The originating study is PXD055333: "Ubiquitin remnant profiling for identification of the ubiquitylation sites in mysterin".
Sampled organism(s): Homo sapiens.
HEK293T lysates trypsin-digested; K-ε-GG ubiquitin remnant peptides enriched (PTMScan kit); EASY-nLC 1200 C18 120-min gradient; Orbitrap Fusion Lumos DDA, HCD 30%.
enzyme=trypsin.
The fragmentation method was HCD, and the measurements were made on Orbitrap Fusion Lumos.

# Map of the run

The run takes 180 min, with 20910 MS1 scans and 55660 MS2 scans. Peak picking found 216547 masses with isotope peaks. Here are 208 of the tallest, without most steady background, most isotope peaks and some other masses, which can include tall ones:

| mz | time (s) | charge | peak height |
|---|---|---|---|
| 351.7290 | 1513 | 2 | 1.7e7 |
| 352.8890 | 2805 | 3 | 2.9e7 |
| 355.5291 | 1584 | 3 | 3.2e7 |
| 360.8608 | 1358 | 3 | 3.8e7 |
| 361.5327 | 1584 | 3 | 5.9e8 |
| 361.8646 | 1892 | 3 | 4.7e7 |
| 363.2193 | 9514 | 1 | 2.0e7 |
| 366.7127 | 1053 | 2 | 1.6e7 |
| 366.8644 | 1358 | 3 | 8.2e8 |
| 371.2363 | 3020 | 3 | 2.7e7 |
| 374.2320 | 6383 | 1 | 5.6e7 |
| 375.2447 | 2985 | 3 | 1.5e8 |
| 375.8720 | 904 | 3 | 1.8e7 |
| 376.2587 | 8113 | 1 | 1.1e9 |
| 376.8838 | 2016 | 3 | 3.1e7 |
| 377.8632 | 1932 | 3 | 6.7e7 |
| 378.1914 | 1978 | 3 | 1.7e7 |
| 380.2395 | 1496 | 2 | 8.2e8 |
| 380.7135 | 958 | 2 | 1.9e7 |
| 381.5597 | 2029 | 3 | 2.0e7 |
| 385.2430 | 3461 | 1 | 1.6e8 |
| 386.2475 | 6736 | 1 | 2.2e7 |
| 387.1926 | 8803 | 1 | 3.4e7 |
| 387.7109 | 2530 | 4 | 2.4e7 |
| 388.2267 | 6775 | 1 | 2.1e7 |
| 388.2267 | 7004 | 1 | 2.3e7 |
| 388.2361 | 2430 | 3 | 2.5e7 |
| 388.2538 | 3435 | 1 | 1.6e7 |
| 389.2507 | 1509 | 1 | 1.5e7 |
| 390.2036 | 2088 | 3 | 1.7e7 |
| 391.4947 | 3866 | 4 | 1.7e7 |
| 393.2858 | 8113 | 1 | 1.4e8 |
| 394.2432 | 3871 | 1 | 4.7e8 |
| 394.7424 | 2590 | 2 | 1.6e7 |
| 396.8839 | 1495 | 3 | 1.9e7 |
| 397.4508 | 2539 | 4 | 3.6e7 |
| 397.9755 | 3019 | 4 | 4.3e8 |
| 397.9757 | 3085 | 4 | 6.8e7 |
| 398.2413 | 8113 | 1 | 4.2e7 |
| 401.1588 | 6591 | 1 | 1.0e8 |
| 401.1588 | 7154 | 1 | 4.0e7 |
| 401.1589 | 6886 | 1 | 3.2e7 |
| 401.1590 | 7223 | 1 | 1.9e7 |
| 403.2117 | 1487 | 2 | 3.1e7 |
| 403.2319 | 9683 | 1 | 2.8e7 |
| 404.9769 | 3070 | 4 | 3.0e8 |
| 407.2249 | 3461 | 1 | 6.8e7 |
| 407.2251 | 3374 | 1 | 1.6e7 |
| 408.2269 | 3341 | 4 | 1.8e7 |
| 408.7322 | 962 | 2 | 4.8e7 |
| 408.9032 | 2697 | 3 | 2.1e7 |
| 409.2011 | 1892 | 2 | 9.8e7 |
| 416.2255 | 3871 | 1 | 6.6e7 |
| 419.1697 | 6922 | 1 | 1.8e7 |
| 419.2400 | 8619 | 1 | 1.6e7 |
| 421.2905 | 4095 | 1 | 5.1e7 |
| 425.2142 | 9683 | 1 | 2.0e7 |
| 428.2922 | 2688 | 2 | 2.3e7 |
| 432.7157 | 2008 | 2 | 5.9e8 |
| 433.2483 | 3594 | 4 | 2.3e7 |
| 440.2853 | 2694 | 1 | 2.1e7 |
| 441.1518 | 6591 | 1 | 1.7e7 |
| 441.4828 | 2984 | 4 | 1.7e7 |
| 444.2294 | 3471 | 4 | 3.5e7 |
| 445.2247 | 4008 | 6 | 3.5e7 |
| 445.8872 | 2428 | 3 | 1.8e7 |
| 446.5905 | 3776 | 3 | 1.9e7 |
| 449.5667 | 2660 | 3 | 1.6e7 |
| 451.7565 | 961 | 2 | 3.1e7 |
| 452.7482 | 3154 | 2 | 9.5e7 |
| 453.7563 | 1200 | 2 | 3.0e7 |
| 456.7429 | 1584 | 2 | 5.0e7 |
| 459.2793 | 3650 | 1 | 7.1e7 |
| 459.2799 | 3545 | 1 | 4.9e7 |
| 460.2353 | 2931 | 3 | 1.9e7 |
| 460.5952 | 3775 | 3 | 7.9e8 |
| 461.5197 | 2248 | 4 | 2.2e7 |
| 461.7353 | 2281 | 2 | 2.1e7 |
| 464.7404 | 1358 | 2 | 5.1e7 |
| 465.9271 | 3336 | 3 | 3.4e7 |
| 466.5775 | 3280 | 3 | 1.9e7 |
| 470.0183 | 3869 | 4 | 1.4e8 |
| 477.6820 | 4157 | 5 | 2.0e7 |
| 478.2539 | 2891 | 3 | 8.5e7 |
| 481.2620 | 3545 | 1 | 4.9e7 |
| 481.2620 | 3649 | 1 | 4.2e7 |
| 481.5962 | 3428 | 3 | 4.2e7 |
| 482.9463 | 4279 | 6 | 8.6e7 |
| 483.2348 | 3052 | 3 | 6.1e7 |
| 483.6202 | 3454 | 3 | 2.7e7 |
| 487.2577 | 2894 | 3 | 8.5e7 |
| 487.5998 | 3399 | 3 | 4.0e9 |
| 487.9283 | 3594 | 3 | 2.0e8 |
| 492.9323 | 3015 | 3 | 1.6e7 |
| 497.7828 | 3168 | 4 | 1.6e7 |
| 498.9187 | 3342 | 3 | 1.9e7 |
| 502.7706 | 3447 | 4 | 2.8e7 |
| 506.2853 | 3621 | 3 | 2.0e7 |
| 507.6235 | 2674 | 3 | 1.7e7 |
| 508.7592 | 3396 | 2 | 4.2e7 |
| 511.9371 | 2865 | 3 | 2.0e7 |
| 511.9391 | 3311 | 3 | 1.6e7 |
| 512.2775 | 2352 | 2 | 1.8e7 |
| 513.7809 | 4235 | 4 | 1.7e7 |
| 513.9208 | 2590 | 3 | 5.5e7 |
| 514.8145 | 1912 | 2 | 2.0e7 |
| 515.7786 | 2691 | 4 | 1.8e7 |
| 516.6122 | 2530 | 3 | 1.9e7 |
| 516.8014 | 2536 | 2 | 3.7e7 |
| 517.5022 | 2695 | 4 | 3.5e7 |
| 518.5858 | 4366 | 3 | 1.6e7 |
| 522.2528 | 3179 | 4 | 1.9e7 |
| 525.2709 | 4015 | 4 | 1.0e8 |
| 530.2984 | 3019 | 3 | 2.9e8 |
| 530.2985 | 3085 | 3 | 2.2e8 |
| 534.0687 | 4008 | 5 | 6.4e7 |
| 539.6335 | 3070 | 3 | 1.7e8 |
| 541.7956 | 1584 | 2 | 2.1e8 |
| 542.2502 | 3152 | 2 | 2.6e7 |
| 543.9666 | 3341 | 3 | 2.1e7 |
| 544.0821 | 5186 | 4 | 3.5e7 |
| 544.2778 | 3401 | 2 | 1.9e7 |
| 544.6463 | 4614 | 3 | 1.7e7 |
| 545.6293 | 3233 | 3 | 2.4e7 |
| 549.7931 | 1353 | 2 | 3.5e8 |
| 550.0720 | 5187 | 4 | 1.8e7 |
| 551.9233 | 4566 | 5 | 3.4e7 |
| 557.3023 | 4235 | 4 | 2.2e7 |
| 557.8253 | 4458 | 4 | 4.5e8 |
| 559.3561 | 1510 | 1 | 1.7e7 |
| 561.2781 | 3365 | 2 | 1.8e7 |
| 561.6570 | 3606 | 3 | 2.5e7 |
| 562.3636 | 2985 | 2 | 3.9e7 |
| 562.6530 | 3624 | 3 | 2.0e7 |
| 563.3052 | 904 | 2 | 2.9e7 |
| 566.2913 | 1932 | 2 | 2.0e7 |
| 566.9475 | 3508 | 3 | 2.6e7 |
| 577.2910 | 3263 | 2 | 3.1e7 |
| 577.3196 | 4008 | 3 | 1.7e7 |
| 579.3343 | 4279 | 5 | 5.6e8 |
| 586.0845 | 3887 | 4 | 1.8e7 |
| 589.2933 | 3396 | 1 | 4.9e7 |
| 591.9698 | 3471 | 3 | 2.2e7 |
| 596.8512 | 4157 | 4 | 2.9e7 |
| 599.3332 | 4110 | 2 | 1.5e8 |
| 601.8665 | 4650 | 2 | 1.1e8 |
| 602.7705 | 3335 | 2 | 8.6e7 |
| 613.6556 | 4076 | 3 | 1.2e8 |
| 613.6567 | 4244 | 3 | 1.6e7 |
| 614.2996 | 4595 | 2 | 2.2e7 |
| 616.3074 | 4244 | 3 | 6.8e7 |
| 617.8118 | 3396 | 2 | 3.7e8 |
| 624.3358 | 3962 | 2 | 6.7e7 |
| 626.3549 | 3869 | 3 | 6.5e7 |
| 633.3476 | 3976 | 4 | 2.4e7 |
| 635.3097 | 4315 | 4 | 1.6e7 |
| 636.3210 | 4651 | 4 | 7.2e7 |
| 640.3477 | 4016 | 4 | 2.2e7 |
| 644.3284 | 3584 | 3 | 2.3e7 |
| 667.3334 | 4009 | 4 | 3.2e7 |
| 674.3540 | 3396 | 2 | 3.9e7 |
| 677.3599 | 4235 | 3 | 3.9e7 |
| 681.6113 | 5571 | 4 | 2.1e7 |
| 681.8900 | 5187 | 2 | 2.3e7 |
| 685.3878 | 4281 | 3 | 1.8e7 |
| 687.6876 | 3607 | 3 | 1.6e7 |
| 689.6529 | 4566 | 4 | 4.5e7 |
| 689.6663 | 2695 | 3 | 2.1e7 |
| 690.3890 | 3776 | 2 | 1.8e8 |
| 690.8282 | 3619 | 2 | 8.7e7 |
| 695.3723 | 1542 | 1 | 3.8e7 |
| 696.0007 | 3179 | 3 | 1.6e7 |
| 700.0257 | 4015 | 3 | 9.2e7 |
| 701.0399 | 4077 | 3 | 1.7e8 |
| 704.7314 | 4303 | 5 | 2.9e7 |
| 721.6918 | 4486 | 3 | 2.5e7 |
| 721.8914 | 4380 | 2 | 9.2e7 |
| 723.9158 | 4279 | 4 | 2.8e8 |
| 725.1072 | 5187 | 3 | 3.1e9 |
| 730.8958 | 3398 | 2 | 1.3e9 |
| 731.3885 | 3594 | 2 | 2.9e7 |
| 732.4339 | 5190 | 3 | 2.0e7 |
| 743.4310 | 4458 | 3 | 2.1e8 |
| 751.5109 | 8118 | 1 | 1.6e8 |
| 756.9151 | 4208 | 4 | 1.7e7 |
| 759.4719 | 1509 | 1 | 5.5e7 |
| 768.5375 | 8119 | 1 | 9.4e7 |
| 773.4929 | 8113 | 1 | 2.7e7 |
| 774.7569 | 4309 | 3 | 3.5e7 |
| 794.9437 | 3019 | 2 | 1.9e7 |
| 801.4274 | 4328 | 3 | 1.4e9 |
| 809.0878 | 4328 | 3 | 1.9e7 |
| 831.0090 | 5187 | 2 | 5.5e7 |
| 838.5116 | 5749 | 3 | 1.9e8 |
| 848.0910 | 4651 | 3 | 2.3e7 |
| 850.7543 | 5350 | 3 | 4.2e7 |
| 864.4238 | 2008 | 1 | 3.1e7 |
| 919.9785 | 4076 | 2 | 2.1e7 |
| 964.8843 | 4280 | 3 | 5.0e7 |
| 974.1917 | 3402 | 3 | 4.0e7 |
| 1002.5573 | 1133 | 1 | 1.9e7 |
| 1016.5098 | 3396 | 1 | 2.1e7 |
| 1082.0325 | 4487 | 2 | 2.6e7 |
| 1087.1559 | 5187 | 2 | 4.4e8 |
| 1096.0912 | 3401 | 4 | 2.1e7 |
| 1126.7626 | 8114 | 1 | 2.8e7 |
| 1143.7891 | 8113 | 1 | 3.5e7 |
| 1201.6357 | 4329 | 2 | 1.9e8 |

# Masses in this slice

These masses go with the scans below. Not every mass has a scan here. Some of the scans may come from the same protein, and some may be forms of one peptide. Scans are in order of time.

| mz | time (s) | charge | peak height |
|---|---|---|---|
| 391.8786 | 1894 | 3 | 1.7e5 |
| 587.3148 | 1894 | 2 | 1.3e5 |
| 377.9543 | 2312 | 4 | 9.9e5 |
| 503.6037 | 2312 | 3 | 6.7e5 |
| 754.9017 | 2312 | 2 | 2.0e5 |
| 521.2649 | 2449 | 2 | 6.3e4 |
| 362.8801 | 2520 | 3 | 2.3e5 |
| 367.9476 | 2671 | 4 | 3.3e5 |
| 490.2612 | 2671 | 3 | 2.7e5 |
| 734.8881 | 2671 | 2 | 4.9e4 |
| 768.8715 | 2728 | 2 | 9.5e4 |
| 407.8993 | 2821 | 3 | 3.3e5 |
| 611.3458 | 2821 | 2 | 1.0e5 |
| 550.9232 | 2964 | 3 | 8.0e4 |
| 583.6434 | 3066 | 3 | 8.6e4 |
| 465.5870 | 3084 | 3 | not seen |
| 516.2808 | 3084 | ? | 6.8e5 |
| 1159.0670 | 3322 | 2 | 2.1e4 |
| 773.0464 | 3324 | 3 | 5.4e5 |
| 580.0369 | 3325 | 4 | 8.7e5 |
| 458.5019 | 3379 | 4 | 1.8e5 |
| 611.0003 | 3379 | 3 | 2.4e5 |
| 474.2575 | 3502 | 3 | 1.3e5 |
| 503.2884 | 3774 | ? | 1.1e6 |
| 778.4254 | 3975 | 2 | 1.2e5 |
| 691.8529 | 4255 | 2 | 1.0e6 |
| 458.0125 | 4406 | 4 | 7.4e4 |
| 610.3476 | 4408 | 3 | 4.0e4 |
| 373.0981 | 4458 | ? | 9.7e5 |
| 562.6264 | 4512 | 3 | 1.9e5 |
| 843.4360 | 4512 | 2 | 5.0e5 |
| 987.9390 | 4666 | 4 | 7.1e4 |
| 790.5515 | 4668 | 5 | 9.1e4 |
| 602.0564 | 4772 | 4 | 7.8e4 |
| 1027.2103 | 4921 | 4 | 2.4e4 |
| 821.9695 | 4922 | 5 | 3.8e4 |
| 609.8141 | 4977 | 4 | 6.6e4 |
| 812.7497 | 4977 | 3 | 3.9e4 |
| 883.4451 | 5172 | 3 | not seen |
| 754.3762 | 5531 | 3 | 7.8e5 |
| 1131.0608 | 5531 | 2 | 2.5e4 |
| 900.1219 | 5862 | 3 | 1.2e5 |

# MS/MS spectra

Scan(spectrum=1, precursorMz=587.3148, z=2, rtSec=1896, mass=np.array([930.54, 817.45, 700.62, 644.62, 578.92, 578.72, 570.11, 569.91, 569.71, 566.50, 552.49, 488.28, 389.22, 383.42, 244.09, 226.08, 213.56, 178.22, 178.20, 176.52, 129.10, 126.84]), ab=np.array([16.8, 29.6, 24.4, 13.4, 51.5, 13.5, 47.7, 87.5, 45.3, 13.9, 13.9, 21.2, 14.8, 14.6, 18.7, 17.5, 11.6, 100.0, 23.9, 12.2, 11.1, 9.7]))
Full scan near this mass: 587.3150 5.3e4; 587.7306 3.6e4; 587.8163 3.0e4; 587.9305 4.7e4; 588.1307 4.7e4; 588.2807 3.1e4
Assignments: 389.22: y3 | 488.28: y4 | 817.45: y6 | 930.54: y7 | 244.09: b2 | 129.10: y1-H2O | 226.08: b2-H2O
Potential peptides: {"ENLSK[+114.0429]VNQK": 0.99}

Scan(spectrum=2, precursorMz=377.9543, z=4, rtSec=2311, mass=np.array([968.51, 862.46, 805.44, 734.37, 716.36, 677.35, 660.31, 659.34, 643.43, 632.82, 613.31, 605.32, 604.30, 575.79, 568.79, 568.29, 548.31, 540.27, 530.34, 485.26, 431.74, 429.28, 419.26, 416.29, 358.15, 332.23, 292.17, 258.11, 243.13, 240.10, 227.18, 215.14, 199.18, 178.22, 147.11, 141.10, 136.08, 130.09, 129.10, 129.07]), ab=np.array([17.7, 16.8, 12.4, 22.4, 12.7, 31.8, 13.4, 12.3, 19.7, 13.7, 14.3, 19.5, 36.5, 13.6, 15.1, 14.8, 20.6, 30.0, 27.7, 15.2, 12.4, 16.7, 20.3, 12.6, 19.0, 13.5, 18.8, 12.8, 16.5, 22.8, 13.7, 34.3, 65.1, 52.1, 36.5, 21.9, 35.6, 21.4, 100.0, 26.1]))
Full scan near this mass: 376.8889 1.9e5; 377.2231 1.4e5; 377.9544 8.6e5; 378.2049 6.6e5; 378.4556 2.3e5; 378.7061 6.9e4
Assignments: 147.11: y1 | 605.32: y4 | 734.37: y5 | 862.46: y6 | 431.74: y6^2+ | 227.18: b2 | 129.10: y1-H2O | 130.09: y1-NH3 | 716.36: y5-H2O | 568.29: y8-H2O^2+ | 568.79: y8-NH3^2+ | 632.82: y9-H2O^2+ | 199.18: a2 | 136.08: immonium Y
Potential peptides: {"LLEQYKEESK[+114.0429]K": 0.99}

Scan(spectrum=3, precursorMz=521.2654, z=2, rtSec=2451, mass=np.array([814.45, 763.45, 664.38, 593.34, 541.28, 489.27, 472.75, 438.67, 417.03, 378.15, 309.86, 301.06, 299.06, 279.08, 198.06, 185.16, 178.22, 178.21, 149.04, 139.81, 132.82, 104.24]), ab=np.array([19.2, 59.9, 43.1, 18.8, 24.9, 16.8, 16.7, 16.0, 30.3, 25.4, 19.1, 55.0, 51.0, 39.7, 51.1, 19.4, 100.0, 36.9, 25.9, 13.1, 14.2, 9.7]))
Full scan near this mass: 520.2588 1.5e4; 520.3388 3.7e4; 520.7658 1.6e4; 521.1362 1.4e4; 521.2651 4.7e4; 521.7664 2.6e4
Assignments: 593.34: y4 | 664.38: y5 | 763.45: y6 | 279.08: b2 | 378.15: b3 | 489.27: p-CH4SO^2+
Potential peptides: {"M[+15.9949]MVAGFK[+114.0429]K": 0.40, "MM[+15.9949]VAGFK[+114.0429]K": 0.30, "M[+15.9949]MVAGFKK[+114.0429]": 0.15}
The fragments leave the site open.

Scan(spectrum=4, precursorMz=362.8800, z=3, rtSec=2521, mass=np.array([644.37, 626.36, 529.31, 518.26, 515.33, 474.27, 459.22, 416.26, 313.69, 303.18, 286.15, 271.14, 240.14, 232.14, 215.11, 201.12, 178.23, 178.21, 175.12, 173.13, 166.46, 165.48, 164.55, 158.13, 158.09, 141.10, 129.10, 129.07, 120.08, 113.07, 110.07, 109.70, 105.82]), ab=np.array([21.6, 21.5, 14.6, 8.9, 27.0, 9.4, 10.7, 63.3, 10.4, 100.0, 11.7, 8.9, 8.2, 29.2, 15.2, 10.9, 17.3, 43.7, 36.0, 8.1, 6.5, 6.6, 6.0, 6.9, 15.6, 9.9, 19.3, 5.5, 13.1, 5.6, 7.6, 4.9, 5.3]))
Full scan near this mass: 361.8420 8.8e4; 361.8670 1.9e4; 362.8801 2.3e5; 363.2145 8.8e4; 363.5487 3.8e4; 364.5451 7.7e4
Assignments: 175.12: y1 | 232.14: y2 | 303.18: y3 | 416.26: y4 | 515.33: y5 | 644.37: y6 | 201.12: b2 | 158.09: y1-NH3 | 215.11: y2-NH3 | 286.15: y3-NH3 | 626.36: y6-H2O | 313.69: y6-H2O^2+ | 173.13: a2 | 129.07: int. AG | 459.22: int. SK[+114.0429]E
Potential peptides: {"ISK[+114.0429]EVLAGR": 0.99}

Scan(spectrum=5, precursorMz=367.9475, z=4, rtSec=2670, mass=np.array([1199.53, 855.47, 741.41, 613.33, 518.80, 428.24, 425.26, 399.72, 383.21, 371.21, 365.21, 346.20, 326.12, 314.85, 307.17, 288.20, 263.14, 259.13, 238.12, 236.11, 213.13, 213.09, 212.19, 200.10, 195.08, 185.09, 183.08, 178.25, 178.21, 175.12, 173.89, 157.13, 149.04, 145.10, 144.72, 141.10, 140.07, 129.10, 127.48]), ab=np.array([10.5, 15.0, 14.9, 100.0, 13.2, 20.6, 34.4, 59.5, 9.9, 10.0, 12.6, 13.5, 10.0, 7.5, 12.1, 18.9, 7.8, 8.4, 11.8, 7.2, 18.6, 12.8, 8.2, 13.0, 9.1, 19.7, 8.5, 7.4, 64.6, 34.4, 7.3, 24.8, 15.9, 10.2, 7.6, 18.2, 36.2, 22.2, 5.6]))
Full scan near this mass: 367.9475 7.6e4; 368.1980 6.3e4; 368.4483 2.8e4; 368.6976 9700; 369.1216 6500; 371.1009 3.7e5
Assignments: 175.12: y1 | 288.20: y2 | 425.26: y3 | 213.13: y3^2+ | 613.33: y5 | 307.17: y5^2+ | 855.47: y6 | 428.24: y6^2+ | 213.09: b2-H2O
Potential peptides: {"ETAQAIK[+114.0429]GMHIR": 0.90}

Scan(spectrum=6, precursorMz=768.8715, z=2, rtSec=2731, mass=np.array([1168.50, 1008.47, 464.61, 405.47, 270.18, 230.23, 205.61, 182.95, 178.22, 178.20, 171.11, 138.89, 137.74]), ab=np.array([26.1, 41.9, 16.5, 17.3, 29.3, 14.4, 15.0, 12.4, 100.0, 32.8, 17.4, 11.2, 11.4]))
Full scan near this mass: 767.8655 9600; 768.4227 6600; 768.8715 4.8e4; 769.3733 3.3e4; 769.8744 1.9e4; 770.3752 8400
Assignments: 1008.47: y7 | 1168.50: y8 | 171.11: b2 | 270.18: b3
Potential peptides: {"AVVVC[+57.0215]PK[+114.0429]DEDYK": 0.80, "AVVVC[+57.0215]PKDEDYK[+114.0429]": 0.05}
The fragments leave the site open.

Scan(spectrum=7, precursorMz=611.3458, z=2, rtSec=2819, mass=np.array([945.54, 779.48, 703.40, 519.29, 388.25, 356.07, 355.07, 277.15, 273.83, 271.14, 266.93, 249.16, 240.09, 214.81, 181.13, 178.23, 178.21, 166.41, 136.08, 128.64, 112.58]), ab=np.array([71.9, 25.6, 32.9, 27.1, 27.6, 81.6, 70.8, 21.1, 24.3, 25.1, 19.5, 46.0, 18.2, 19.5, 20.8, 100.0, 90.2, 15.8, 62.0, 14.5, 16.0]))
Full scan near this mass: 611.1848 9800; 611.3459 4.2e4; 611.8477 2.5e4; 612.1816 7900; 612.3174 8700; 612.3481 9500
Assignments: 388.25: y3 | 703.40: y6 | 945.54: y7 | 277.15: b2 | 519.29: b3 | 249.16: a2 | 136.08: immonium Y
Potential peptides: {"YLK[+114.0429]DVTLQK": 0.90}

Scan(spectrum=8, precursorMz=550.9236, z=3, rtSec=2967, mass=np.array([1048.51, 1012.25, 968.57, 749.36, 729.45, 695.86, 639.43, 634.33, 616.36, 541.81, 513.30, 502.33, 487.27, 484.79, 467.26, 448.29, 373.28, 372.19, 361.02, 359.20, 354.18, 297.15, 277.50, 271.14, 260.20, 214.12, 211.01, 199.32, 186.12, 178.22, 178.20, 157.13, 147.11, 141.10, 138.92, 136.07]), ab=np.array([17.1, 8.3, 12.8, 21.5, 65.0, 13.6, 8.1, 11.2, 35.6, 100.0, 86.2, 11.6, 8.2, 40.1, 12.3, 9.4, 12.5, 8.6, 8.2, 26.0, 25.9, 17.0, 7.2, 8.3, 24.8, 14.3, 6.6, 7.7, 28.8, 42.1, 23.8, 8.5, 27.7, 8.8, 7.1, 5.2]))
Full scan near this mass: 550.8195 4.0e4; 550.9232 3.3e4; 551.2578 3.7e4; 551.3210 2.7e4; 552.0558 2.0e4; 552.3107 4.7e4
Assignments: 359.20: y3 | 487.27: y4 | 634.33: y5 | 749.36: y6 | 1048.51: y8 | 214.12: b2 | 186.12: a2
Potential peptides: {"NVMEEGK[+114.0429]DFQPSR": 0.99}

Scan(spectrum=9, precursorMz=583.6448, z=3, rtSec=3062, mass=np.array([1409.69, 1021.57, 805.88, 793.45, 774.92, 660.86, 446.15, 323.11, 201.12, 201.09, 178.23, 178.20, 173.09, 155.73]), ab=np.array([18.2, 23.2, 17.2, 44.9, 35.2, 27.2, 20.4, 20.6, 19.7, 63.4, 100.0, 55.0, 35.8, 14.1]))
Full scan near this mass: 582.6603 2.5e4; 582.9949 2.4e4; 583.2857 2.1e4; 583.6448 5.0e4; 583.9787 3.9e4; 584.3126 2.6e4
Assignments: 793.45: y7 | 1021.57: y9 | 660.86: y11^2+ | 774.92: y13^2+ | 201.09: b2 | 173.09: a2
Potential peptides: {"AEVEGK[+114.0429]DLPEHAVLK": 0.90}

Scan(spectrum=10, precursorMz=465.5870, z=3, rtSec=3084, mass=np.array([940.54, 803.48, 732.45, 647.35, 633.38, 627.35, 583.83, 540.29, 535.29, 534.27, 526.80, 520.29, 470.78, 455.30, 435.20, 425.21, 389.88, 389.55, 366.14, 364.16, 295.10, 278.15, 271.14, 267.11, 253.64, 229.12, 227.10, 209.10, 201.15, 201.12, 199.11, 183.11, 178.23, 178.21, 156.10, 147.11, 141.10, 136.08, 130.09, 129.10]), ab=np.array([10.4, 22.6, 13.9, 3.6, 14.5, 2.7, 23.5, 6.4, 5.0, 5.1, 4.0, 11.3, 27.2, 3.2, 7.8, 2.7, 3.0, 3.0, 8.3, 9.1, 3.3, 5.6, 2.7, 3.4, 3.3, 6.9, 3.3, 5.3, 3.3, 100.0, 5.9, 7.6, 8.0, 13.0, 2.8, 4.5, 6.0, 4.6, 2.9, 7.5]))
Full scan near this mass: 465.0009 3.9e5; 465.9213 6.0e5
Assignments: 147.11: y1 | 278.15: y2 | 520.29: y3 | 633.38: y4 | 732.45: y5 | 803.48: y6 | 940.54: y7 | 470.78: y7^2+ | 583.83: y9^2+ | 389.55: y9^3+ | 229.12: b2 | 129.10: y1-H2O | 130.09: y1-NH3 | 201.12: a2 | 199.11: int. PE-CO | 209.10: int. HA | 227.10: int. PE | 267.11: int. EH | 364.16: int. PEH | 435.20: int. PEHA | 455.30: int. VLK[+114.0429] | 534.27: int. PEHAV | 647.35: int. PEHAVL | 389.88: y9^3+ isotope
Potential peptides: {"DLPEHAVLK[+114.0429]MK": 0.99}

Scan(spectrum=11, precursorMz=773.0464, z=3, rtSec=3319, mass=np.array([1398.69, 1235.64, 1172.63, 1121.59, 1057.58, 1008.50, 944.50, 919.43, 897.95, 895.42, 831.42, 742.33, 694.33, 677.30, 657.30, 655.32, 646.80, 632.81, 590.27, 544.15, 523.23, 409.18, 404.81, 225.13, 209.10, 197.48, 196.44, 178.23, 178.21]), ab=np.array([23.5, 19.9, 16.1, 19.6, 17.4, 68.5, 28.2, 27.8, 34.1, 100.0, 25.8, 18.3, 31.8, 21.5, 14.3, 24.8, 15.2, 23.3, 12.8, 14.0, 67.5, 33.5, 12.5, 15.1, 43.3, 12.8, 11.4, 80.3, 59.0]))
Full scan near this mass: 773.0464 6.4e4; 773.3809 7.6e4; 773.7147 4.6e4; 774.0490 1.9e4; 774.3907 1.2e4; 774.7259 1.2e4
Assignments: 895.42: y8 | 1008.50: y9 | 1121.59: y10 | 1235.64: y11 | 1398.69: y12 | 897.95: y15^2+ | 209.10: b2 | 409.18: b4 | 523.23: b5 | 677.30: b7 | 919.43: b8 | 655.32: b11^2+ | 831.42: y8-CH4SO | 944.50: y9-CH4SO | 590.27: b10-NH3^2+ | 646.80: b11-NH3^2+
Potential peptides: {"HAAENPGK[+114.0429]YNILGTNTIM[+15.9949]DK": 0.90}

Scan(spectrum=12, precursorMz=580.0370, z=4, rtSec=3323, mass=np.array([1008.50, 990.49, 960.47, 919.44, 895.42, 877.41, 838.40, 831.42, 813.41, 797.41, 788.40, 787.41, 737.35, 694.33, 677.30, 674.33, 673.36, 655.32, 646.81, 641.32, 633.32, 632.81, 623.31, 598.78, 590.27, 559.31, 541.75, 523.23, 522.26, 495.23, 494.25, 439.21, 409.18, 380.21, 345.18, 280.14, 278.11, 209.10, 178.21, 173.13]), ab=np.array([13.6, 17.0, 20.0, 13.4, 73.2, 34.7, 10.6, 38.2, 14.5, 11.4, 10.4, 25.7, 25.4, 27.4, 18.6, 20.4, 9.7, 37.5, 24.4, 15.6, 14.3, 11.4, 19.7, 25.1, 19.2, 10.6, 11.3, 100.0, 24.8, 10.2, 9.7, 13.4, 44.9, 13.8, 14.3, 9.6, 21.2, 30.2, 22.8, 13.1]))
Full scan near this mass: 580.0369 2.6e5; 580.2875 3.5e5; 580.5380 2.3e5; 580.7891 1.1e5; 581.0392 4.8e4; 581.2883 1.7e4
Same neutral mass as scan 11, at another charge and at about the same time. Recurring here: scan 11's b2, b4, b5, b7, b8, b11^2+, y8 and y9.
Assignments: 522.26: y4 | 623.31: y5 | 737.35: y6 | 838.40: y7 | 895.42: y8 | 1008.50: y9 | 209.10: b2 | 280.14: b3 | 409.18: b4 | 523.23: b5 | 677.30: b7 | 919.44: b8 | 541.75: b9^2+ | 598.78: b10^2+ | 655.32: b11^2+ | 345.18: y3-CH4SO | 559.31: y5-CH4SO | 673.36: y6-CH4SO | 831.42: y8-CH4SO | 877.41: y8-H2O | 439.21: y8-H2O^2+ | 990.49: y9-H2O | 590.27: b10-NH3^2+ | 646.81: b11-NH3^2+ | 495.23: a5 | 278.11: int. YN | 674.33: int. PGK[+114.0429]YN | 787.41: int. PGK[+114.0429]YNI
Potential peptides: {"HAAENPGK[+114.0429]YNILGTNTIM[+15.9949]DK": 0.99}

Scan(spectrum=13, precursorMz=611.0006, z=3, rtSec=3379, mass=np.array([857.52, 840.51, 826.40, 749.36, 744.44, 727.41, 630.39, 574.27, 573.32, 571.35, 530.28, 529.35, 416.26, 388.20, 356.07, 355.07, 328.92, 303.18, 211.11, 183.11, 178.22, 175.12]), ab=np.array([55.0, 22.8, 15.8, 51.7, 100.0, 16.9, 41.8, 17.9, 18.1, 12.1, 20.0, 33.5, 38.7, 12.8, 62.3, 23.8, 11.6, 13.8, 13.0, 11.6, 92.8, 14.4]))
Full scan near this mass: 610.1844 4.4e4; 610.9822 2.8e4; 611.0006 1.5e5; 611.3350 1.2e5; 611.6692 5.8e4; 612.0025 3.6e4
Assignments: 175.12: y1 | 303.18: y2 | 416.26: y3 | 529.35: y4 | 630.39: y5 | 744.44: y6 | 857.52: y7 | 388.20: b3 | 574.27: b5 | 727.41: y6-NH3 | 840.51: y7-NH3
Potential peptides: {"KQMADTGK[+114.0429]LNTLLQR": 0.99}

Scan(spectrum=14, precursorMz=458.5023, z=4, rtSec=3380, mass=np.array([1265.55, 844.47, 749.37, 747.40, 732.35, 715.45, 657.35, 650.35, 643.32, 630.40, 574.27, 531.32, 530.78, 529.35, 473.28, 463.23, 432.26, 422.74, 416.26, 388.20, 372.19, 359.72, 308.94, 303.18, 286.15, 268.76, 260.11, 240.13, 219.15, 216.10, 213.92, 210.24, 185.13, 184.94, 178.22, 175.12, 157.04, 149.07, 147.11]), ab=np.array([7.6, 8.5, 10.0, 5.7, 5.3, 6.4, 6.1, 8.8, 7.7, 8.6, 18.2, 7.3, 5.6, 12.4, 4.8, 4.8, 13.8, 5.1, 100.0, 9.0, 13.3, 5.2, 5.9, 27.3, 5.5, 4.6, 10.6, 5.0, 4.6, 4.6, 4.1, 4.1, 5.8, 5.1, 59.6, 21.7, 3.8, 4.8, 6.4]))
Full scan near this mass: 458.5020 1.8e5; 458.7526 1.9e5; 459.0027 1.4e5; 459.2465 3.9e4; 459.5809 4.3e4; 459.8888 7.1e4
Same neutral mass as scan 13, in a different charge state and at about the same time. Shared peaks include scan 13's b3, b5, y1, y2, y3, y4 and y5.
Assignments: 175.12: y1 | 303.18: y2 | 416.26: y3 | 529.35: y4 | 630.40: y5 | 388.20: b3 | 574.27: b5 | 732.35: b7 | 286.15: y2-NH3 | 240.13: b2-NH3 | 643.32: b11-NH3^2+ | 260.11: int. QM
Potential peptides: {"KQMADTGK[+114.0429]LNTLLQR": 0.99}

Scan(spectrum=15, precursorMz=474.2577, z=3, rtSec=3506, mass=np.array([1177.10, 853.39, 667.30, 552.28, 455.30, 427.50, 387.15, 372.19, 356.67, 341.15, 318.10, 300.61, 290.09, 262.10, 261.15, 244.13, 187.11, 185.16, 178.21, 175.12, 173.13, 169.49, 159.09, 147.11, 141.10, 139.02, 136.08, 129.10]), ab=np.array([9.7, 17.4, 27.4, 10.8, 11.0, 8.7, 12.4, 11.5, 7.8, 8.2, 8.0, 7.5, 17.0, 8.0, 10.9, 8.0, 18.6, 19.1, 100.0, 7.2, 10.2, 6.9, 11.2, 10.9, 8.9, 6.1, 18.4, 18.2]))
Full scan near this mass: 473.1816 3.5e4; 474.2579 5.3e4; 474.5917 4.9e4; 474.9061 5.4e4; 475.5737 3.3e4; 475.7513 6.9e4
Assignments: 147.11: y1 | 261.15: y2 | 552.28: y4 | 667.30: y5 | 853.39: y6 | 455.30: b3 | 129.10: y1-H2O | 244.13: y2-NH3 | 372.19: y3-NH3 | 185.16: a2 | 136.08: immonium Y | 159.09: immonium W
Potential peptides: {"LVK[+114.0429]IWDYQNK": 0.99}

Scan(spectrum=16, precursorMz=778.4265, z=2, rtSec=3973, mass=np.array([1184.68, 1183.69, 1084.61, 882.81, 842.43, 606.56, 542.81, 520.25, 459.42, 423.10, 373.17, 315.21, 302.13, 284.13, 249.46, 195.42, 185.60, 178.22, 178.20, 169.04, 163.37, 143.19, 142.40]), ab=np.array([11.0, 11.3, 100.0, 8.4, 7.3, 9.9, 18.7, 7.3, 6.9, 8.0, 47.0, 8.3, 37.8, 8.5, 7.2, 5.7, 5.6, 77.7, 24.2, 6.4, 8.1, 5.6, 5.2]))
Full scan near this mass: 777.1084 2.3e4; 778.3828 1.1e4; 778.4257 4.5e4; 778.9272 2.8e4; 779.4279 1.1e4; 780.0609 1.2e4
Assignments: 1084.61: y8 | 542.81: y8^2+ | 1183.69: y9 | 302.13: b3 | 373.17: b4 | 284.13: b3-H2O
Potential peptides: {"[+42.0106]-STAAVPELK[+114.0429]QISR": 0.90}

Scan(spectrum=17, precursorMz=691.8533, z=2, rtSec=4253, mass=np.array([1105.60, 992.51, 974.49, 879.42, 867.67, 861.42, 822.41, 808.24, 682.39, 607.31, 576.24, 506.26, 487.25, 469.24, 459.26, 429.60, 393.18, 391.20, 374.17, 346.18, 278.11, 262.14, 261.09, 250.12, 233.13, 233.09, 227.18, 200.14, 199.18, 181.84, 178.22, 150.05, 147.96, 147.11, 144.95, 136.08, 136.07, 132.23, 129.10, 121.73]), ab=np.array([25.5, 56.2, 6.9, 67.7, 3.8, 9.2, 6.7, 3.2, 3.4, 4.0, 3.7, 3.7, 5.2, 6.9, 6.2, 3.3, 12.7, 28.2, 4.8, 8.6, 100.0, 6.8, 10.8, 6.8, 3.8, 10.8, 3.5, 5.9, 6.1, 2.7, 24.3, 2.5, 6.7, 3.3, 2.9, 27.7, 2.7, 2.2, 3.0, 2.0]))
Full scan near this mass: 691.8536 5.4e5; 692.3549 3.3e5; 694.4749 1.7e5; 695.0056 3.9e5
Assignments: 147.11: y1 | 262.14: y2 | 393.18: y3 | 506.26: y4 | 607.31: y5 | 822.41: y7 | 879.42: y8 | 992.51: y9 | 1105.60: y10 | 278.11: b2 | 391.20: b3 | 129.10: y1-H2O | 861.42: y8-H2O | 974.49: y9-H2O | 261.09: b2-NH3 | 487.25: b4-NH3 | 250.12: a2 | 199.18: int. IL-CO | 227.18: int. IL | 346.18: int. TIM | 374.17: int. GTNT | 136.08: immonium Y
Potential peptides: {"YNILGTNTIMDK": 0.99}

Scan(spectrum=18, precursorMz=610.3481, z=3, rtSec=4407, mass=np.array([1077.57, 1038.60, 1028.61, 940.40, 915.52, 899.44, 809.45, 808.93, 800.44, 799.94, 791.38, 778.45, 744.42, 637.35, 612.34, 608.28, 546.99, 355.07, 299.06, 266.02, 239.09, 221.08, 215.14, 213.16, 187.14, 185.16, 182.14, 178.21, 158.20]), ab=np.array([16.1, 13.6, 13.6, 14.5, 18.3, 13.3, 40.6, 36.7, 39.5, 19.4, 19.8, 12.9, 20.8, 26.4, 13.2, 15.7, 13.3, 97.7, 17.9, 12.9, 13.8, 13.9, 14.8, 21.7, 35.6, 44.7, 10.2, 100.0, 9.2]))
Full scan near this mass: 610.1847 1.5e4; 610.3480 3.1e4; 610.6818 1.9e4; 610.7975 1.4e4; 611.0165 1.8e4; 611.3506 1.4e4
Assignments: 778.45: y5 | 915.52: y6 | 1028.61: y7 | 637.35: y10^2+ | 744.42: y12^2+ | 808.93: y13^2+ | 213.16: b2 | 799.94: y13-H2O^2+ | 800.44: y13-NH3^2+ | 185.16: a2
Potential peptides: {"VLETLASSLHTLK[+114.0429]FR": 0.90}

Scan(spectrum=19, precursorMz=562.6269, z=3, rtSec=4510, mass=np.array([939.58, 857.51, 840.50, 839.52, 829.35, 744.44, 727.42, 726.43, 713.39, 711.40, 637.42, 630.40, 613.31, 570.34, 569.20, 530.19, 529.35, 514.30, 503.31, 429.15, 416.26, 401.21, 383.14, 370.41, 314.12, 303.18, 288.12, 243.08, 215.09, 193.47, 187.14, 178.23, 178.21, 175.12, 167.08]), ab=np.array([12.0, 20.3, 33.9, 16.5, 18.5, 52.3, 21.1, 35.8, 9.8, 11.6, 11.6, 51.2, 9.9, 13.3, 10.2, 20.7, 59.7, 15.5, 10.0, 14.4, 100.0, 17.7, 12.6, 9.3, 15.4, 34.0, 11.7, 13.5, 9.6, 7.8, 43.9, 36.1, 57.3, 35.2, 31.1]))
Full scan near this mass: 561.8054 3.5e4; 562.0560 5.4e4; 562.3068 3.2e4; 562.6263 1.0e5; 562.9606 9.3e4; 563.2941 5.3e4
Compared with scan 13, this peptide measures about 145.12 Da lighter. Recurring here: scan 13's y1, y2, y3, y4, y5, y6 and y7. Shifted by that mass: scan 13's b3 to 243.08 (b2 here), b5 to 429.15 (b4 here).
Assignments: 175.12: y1 | 303.18: y2 | 416.26: y3 | 529.35: y4 | 630.40: y5 | 744.44: y6 | 857.51: y7 | 243.08: b2 | 314.12: b3 | 429.15: b4 | 530.19: b5 | 829.35: b7 | 726.43: y6-H2O | 727.42: y6-NH3 | 839.52: y7-H2O | 840.50: y7-NH3 | 570.34: y9-NH3^2+ | 713.39: y12-H2O^2+ | 569.20: b6-H2O | 215.09: a2 | 288.12: int. ADT | 401.21: int. TGK[+114.0429] | 514.30: int. TGK[+114.0429]L
Potential peptides: {"[-17.0265]-QMADTGK[+114.0429]LNTLLQR": 0.99}

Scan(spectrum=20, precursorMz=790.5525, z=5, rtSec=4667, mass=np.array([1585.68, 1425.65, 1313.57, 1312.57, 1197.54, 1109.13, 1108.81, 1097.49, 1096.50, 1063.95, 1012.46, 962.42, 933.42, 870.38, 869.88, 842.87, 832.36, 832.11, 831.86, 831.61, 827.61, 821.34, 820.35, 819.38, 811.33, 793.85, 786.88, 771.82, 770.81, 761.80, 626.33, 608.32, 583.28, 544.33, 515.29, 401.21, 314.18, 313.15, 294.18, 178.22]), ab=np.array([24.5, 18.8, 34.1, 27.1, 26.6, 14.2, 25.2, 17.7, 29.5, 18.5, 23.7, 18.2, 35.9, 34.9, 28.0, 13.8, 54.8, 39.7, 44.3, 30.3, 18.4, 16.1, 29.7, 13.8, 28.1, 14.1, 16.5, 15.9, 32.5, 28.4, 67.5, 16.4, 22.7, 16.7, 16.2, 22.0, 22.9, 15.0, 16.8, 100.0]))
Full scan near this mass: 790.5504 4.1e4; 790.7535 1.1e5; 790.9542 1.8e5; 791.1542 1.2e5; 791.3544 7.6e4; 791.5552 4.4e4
Assignments: 294.18: y2 | 544.33: y4 | 819.38: y6 | 933.42: y7 | 1096.50: y8 | 1197.54: y9 | 1312.57: y10 | 1425.65: y11 | 1585.68: y12 | 842.87: y13^2+ | 314.18: b2 | 401.21: b3 | 626.33: b5 | 1097.49: b27^3+ | 608.32: b5-H2O | 313.15: int. SPQ | 1313.57: y10 isotope
Potential peptides: {"AK[+114.0429]SPQPPVEEEDEHFDDTVVC[+57.0215]LDTYNC[+57.0215]DLHFK": 0.90}

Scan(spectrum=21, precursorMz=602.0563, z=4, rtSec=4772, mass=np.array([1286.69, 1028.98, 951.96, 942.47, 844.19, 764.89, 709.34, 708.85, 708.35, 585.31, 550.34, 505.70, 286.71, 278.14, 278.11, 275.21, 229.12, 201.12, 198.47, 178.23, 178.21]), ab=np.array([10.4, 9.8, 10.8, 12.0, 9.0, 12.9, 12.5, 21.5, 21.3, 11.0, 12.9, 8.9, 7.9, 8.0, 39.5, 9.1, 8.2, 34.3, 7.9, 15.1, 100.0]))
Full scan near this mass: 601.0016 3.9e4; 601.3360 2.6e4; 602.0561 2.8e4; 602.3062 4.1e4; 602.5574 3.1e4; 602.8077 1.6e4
Assignments: 275.21: y2 | 550.34: y5 | 585.31: y9^2+ | 708.35: y11^2+ | 764.89: y12^2+ | 278.11: b2 | 942.47: y16-H2O^2+ | 708.85: y11^2+ isotope
Potential peptides: {"YNILGTNTIMDK[+114.0429]M[+15.9949]MVAGFKK": 0.45, "YNILGTNTIMDK[+114.0429]MM[+15.9949]VAGFKK": 0.40, "YNILGTNTIM[+15.9949]DK[+114.0429]MMVAGFKK": 0.05}
The fragments leave the site open.

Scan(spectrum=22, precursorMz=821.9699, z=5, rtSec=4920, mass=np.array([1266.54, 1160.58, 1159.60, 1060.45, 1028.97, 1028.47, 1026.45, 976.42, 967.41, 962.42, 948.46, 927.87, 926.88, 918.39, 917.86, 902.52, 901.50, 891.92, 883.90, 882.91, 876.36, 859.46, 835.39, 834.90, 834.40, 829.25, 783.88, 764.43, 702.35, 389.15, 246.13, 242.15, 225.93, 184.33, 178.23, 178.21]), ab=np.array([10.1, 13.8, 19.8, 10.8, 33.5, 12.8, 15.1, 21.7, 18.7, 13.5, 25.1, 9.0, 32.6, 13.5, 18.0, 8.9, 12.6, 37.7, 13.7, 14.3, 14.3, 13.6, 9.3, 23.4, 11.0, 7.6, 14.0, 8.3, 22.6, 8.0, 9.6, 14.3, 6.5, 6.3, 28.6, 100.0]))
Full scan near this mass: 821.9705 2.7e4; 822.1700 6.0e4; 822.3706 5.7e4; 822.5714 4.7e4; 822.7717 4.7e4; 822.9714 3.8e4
Assignments: 764.43: y5 | 901.50: y6 | 702.35: y10^2+ | 783.88: y11^2+ | 834.40: y12^2+ | 891.92: y13^2+ | 948.46: y14^2+ | 1028.47: y15^2+ | 876.36: b15^2+ | 926.88: b16^2+ | 976.42: b17^2+ | 882.91: y13-H2O^2+ | 917.86: b16-H2O^2+ | 967.41: b17-H2O^2+
Potential peptides: {"SPQPPVEEEDEHFDDTVVC[+57.0215]LDTYNC[+57.0215]DLHFK[+114.0429]ISR": 0.90}

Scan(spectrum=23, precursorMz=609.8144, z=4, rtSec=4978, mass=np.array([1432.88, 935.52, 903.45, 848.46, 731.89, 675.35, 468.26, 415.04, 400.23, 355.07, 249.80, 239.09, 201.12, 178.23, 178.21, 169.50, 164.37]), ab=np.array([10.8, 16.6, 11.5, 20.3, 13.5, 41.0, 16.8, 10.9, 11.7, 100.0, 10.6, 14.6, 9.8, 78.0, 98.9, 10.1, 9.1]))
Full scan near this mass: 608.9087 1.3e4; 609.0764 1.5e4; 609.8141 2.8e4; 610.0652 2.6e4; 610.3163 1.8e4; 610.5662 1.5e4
Assignments: 400.23: y3 | 848.46: y7 | 935.52: y8 | 468.26: y8^2+ | 731.89: y13^2+ | 675.35: b5 | 903.45: b7
Potential peptides: {"K[+114.0429]GVEFPMADLDALSPIHTPQR": 0.90}

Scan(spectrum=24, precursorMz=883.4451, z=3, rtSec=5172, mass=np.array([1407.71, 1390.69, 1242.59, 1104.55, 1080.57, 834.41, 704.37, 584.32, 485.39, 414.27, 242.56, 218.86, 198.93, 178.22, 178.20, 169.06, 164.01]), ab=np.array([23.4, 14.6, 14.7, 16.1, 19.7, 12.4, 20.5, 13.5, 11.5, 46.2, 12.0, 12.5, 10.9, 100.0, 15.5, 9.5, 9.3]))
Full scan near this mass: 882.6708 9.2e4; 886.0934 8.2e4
Assignments: 414.27: y4 | 1080.57: y9 | 1407.71: y12 | 704.37: y12^2+ | 584.32: b4 | 1390.69: y12-NH3 | 1242.59: b22-H2O^2+
Potential peptides: {"VNQK[+114.0429]AAESLADPTEYENLFPGLK": 0.60}

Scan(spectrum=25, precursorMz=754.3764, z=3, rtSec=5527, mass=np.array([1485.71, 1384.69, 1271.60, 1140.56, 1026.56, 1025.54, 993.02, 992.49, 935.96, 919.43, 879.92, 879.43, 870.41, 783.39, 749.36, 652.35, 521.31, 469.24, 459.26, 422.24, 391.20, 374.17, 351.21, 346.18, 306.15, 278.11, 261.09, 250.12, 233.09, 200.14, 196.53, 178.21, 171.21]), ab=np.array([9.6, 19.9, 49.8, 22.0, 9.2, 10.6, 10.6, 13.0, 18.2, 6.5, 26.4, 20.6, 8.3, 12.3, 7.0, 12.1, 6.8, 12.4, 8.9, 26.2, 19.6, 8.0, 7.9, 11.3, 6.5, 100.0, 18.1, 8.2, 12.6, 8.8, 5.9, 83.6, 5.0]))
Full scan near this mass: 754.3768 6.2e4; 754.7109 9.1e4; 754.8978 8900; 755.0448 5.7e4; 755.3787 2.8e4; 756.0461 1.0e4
Compared with scan 17, this peptide measures about 878.42 Da heavier. Shared peaks include that scan's b2 and b3. Moved by the same mass: scan 17's y1 to 1025.54 (y8 here), y2 to 1140.56 (y9 here), y3 to 1271.60 (y10 here), y4 to 1384.69 (y11 here), y5 to 1485.71 (y12 here).
Assignments: 351.21: y3 | 422.24: y4 | 521.31: y5 | 652.35: y6 | 783.39: y7 | 1025.54: y8 | 1140.56: y9 | 1271.60: y10 | 1384.69: y11 | 1485.71: y12 | 879.43: y15^2+ | 935.96: y16^2+ | 278.11: b2 | 391.20: b3 | 870.41: y15-H2O^2+ | 261.09: b2-NH3 | 374.17: b3-NH3 | 250.12: a2 | 879.92: y15^2+ isotope
Potential peptides: {"YNILGTNTIMDK[+114.0429]MMVAGFK": 0.99}

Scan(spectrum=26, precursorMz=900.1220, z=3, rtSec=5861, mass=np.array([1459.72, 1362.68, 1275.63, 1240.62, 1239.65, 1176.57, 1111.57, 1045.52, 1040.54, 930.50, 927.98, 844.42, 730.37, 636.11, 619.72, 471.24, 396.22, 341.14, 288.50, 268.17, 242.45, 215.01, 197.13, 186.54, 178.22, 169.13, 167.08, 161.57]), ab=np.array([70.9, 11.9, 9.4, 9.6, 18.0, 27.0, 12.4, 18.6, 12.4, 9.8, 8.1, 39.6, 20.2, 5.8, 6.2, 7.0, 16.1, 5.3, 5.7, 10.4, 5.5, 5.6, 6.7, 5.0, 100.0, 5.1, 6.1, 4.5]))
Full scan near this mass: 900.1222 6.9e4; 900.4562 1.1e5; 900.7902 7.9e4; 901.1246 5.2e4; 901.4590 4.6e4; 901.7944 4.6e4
Assignments: 930.50: y7 | 1045.52: y8 | 1176.57: y9 | 1275.63: y10 | 1362.68: y11 | 1459.72: y12 | 730.37: y12^2+ | 927.98: y16^2+ | 844.42: b7 | 471.24: b8^2+ | 1040.54: b9 | 1111.57: b10 | 1239.65: b11 | 169.13: int. PV-CO | 197.13: int. PV | 268.17: int. GIP | 396.22: int. PVAQ
Potential peptides: {"K[+114.0429]QSSEGIPVAQPSVMDDIEVWLR": 0.90}

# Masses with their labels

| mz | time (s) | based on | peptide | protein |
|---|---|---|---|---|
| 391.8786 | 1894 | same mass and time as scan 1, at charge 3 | ENLSK[+114.0429]VNQK | COPB2 |
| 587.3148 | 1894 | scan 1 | ENLSK[+114.0429]VNQK | COPB2 |
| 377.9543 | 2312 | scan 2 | LLEQYKEESK[+114.0429]K | HNRNPU |
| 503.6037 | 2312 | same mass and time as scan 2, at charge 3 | LLEQYKEESK[+114.0429]K | HNRNPU |
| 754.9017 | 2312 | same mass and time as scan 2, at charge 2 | LLEQYKEESK[+114.0429]K | HNRNPU |
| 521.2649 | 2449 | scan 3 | M[+15.9949]MVAGFK[+114.0429]K (site uncertain) | HNRNPU |
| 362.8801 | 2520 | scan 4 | ISK[+114.0429]EVLAGR | HNRNPU |
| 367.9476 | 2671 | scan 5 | ETAQAIK[+114.0429]GMHIR | RPL17 |
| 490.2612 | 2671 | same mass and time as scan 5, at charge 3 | ETAQAIK[+114.0429]GMHIR | RPL17 |
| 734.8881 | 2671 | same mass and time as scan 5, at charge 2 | ETAQAIK[+114.0429]GMHIR | RPL17 |
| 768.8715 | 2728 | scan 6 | AVVVC[+57.0215]PK[+114.0429]DEDYK (site uncertain) | HNRNPU |
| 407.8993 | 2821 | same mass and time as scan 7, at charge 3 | YLK[+114.0429]DVTLQK | RPL17 |
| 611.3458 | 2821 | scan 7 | YLK[+114.0429]DVTLQK | RPL17 |
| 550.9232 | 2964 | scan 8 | NVMEEGK[+114.0429]DFQPSR | COPB2 |
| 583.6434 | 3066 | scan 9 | AEVEGK[+114.0429]DLPEHAVLK | HNRNPU |
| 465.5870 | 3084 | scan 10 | DLPEHAVLK[+114.0429]MK | HNRNPU |
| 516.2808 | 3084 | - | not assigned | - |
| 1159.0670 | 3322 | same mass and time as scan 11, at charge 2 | HAAENPGK[+114.0429]YNILGTNTIM[+15.9949]DK | HNRNPU |
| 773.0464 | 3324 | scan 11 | HAAENPGK[+114.0429]YNILGTNTIM[+15.9949]DK | HNRNPU |
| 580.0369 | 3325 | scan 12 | HAAENPGK[+114.0429]YNILGTNTIM[+15.9949]DK | HNRNPU |
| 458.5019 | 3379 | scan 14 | KQMADTGK[+114.0429]LNTLLQR | HNRNPU |
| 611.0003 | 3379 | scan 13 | KQMADTGK[+114.0429]LNTLLQR | HNRNPU |
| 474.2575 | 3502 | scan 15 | LVK[+114.0429]IWDYQNK | COPB2 |
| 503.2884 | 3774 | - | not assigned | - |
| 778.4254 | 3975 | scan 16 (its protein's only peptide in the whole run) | [+42.0106]-STAAVPELK[+114.0429]QISR | NUDT16L1 (rests on one peptide) |
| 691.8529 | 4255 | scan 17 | YNILGTNTIMDK | HNRNPU |
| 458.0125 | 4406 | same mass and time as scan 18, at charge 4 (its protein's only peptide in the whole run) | VLETLASSLHTLK[+114.0429]FR | LRRC41 (rests on one peptide) |
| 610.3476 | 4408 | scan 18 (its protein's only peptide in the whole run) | VLETLASSLHTLK[+114.0429]FR | LRRC41 (rests on one peptide) |
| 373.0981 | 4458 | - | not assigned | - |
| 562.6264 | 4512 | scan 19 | [-17.0265]-QMADTGK[+114.0429]LNTLLQR | HNRNPU |
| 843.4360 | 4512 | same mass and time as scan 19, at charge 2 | [-17.0265]-QMADTGK[+114.0429]LNTLLQR | HNRNPU |
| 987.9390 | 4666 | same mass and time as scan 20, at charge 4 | AK[+114.0429]SPQPPVEEEDEHFDDTVVC[+57.0215]LDTYNC[+57.0215]DLHFK | HNRNPU |
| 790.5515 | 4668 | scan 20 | AK[+114.0429]SPQPPVEEEDEHFDDTVVC[+57.0215]LDTYNC[+57.0215]DLHFK | HNRNPU |
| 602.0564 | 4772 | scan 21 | YNILGTNTIMDK[+114.0429]M[+15.9949]MVAGFKK (site uncertain) | HNRNPU |
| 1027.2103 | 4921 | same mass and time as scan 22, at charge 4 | SPQPPVEEEDEHFDDTVVC[+57.0215]LDTYNC[+57.0215]DLHFK[+114.0429]ISR | HNRNPU |
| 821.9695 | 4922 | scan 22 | SPQPPVEEEDEHFDDTVVC[+57.0215]LDTYNC[+57.0215]DLHFK[+114.0429]ISR | HNRNPU |
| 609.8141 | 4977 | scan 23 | K[+114.0429]GVEFPMADLDALSPIHTPQR | TOM1L2 |
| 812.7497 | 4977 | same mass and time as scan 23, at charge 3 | K[+114.0429]GVEFPMADLDALSPIHTPQR | TOM1L2 |
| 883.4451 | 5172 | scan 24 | VNQK[+114.0429]AAESLADPTEYENLFPGLK (uncertain) | COPB2, if the peptide is right |
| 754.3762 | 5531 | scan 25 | YNILGTNTIMDK[+114.0429]MMVAGFK | HNRNPU |
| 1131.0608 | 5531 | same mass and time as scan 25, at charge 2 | YNILGTNTIMDK[+114.0429]MMVAGFK | HNRNPU |
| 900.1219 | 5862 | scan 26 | K[+114.0429]QSSEGIPVAQPSVMDDIEVWLR | TOM1L2 |

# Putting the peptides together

- Scans 1, 8 and 15: 3 peptides of Coatomer subunit beta' (COPB2, P35606). These scans cover residues 210-219, 775-783 and 834-846 of its 906 residues. Scan 24 may belong here too.
- Scans 2, 3, 4, 6, 9, 10, 11, 12, 13, 14, 17, 19, 20, 21, 22 and 25: 14 peptides of Heterogeneous nuclear ribonucleoprotein U (HNRNPU, Q00839). These scans cover residues 269-303, 434-442, 517-558, 603-614, 621-637 and 665-675 of its 825 residues.
- Scans 5 and 7: 2 peptides of Large ribosomal subunit protein uL22 (RPL17, P18621). These scans cover residues 31-42 and 47-55 of its 184 residues.
- Scans 23 and 26: 2 peptides of TOM1-like protein 2 (TOM1L2, Q6ZVM7). These scans cover residues 147-167 and 421-443 of its 507 residues.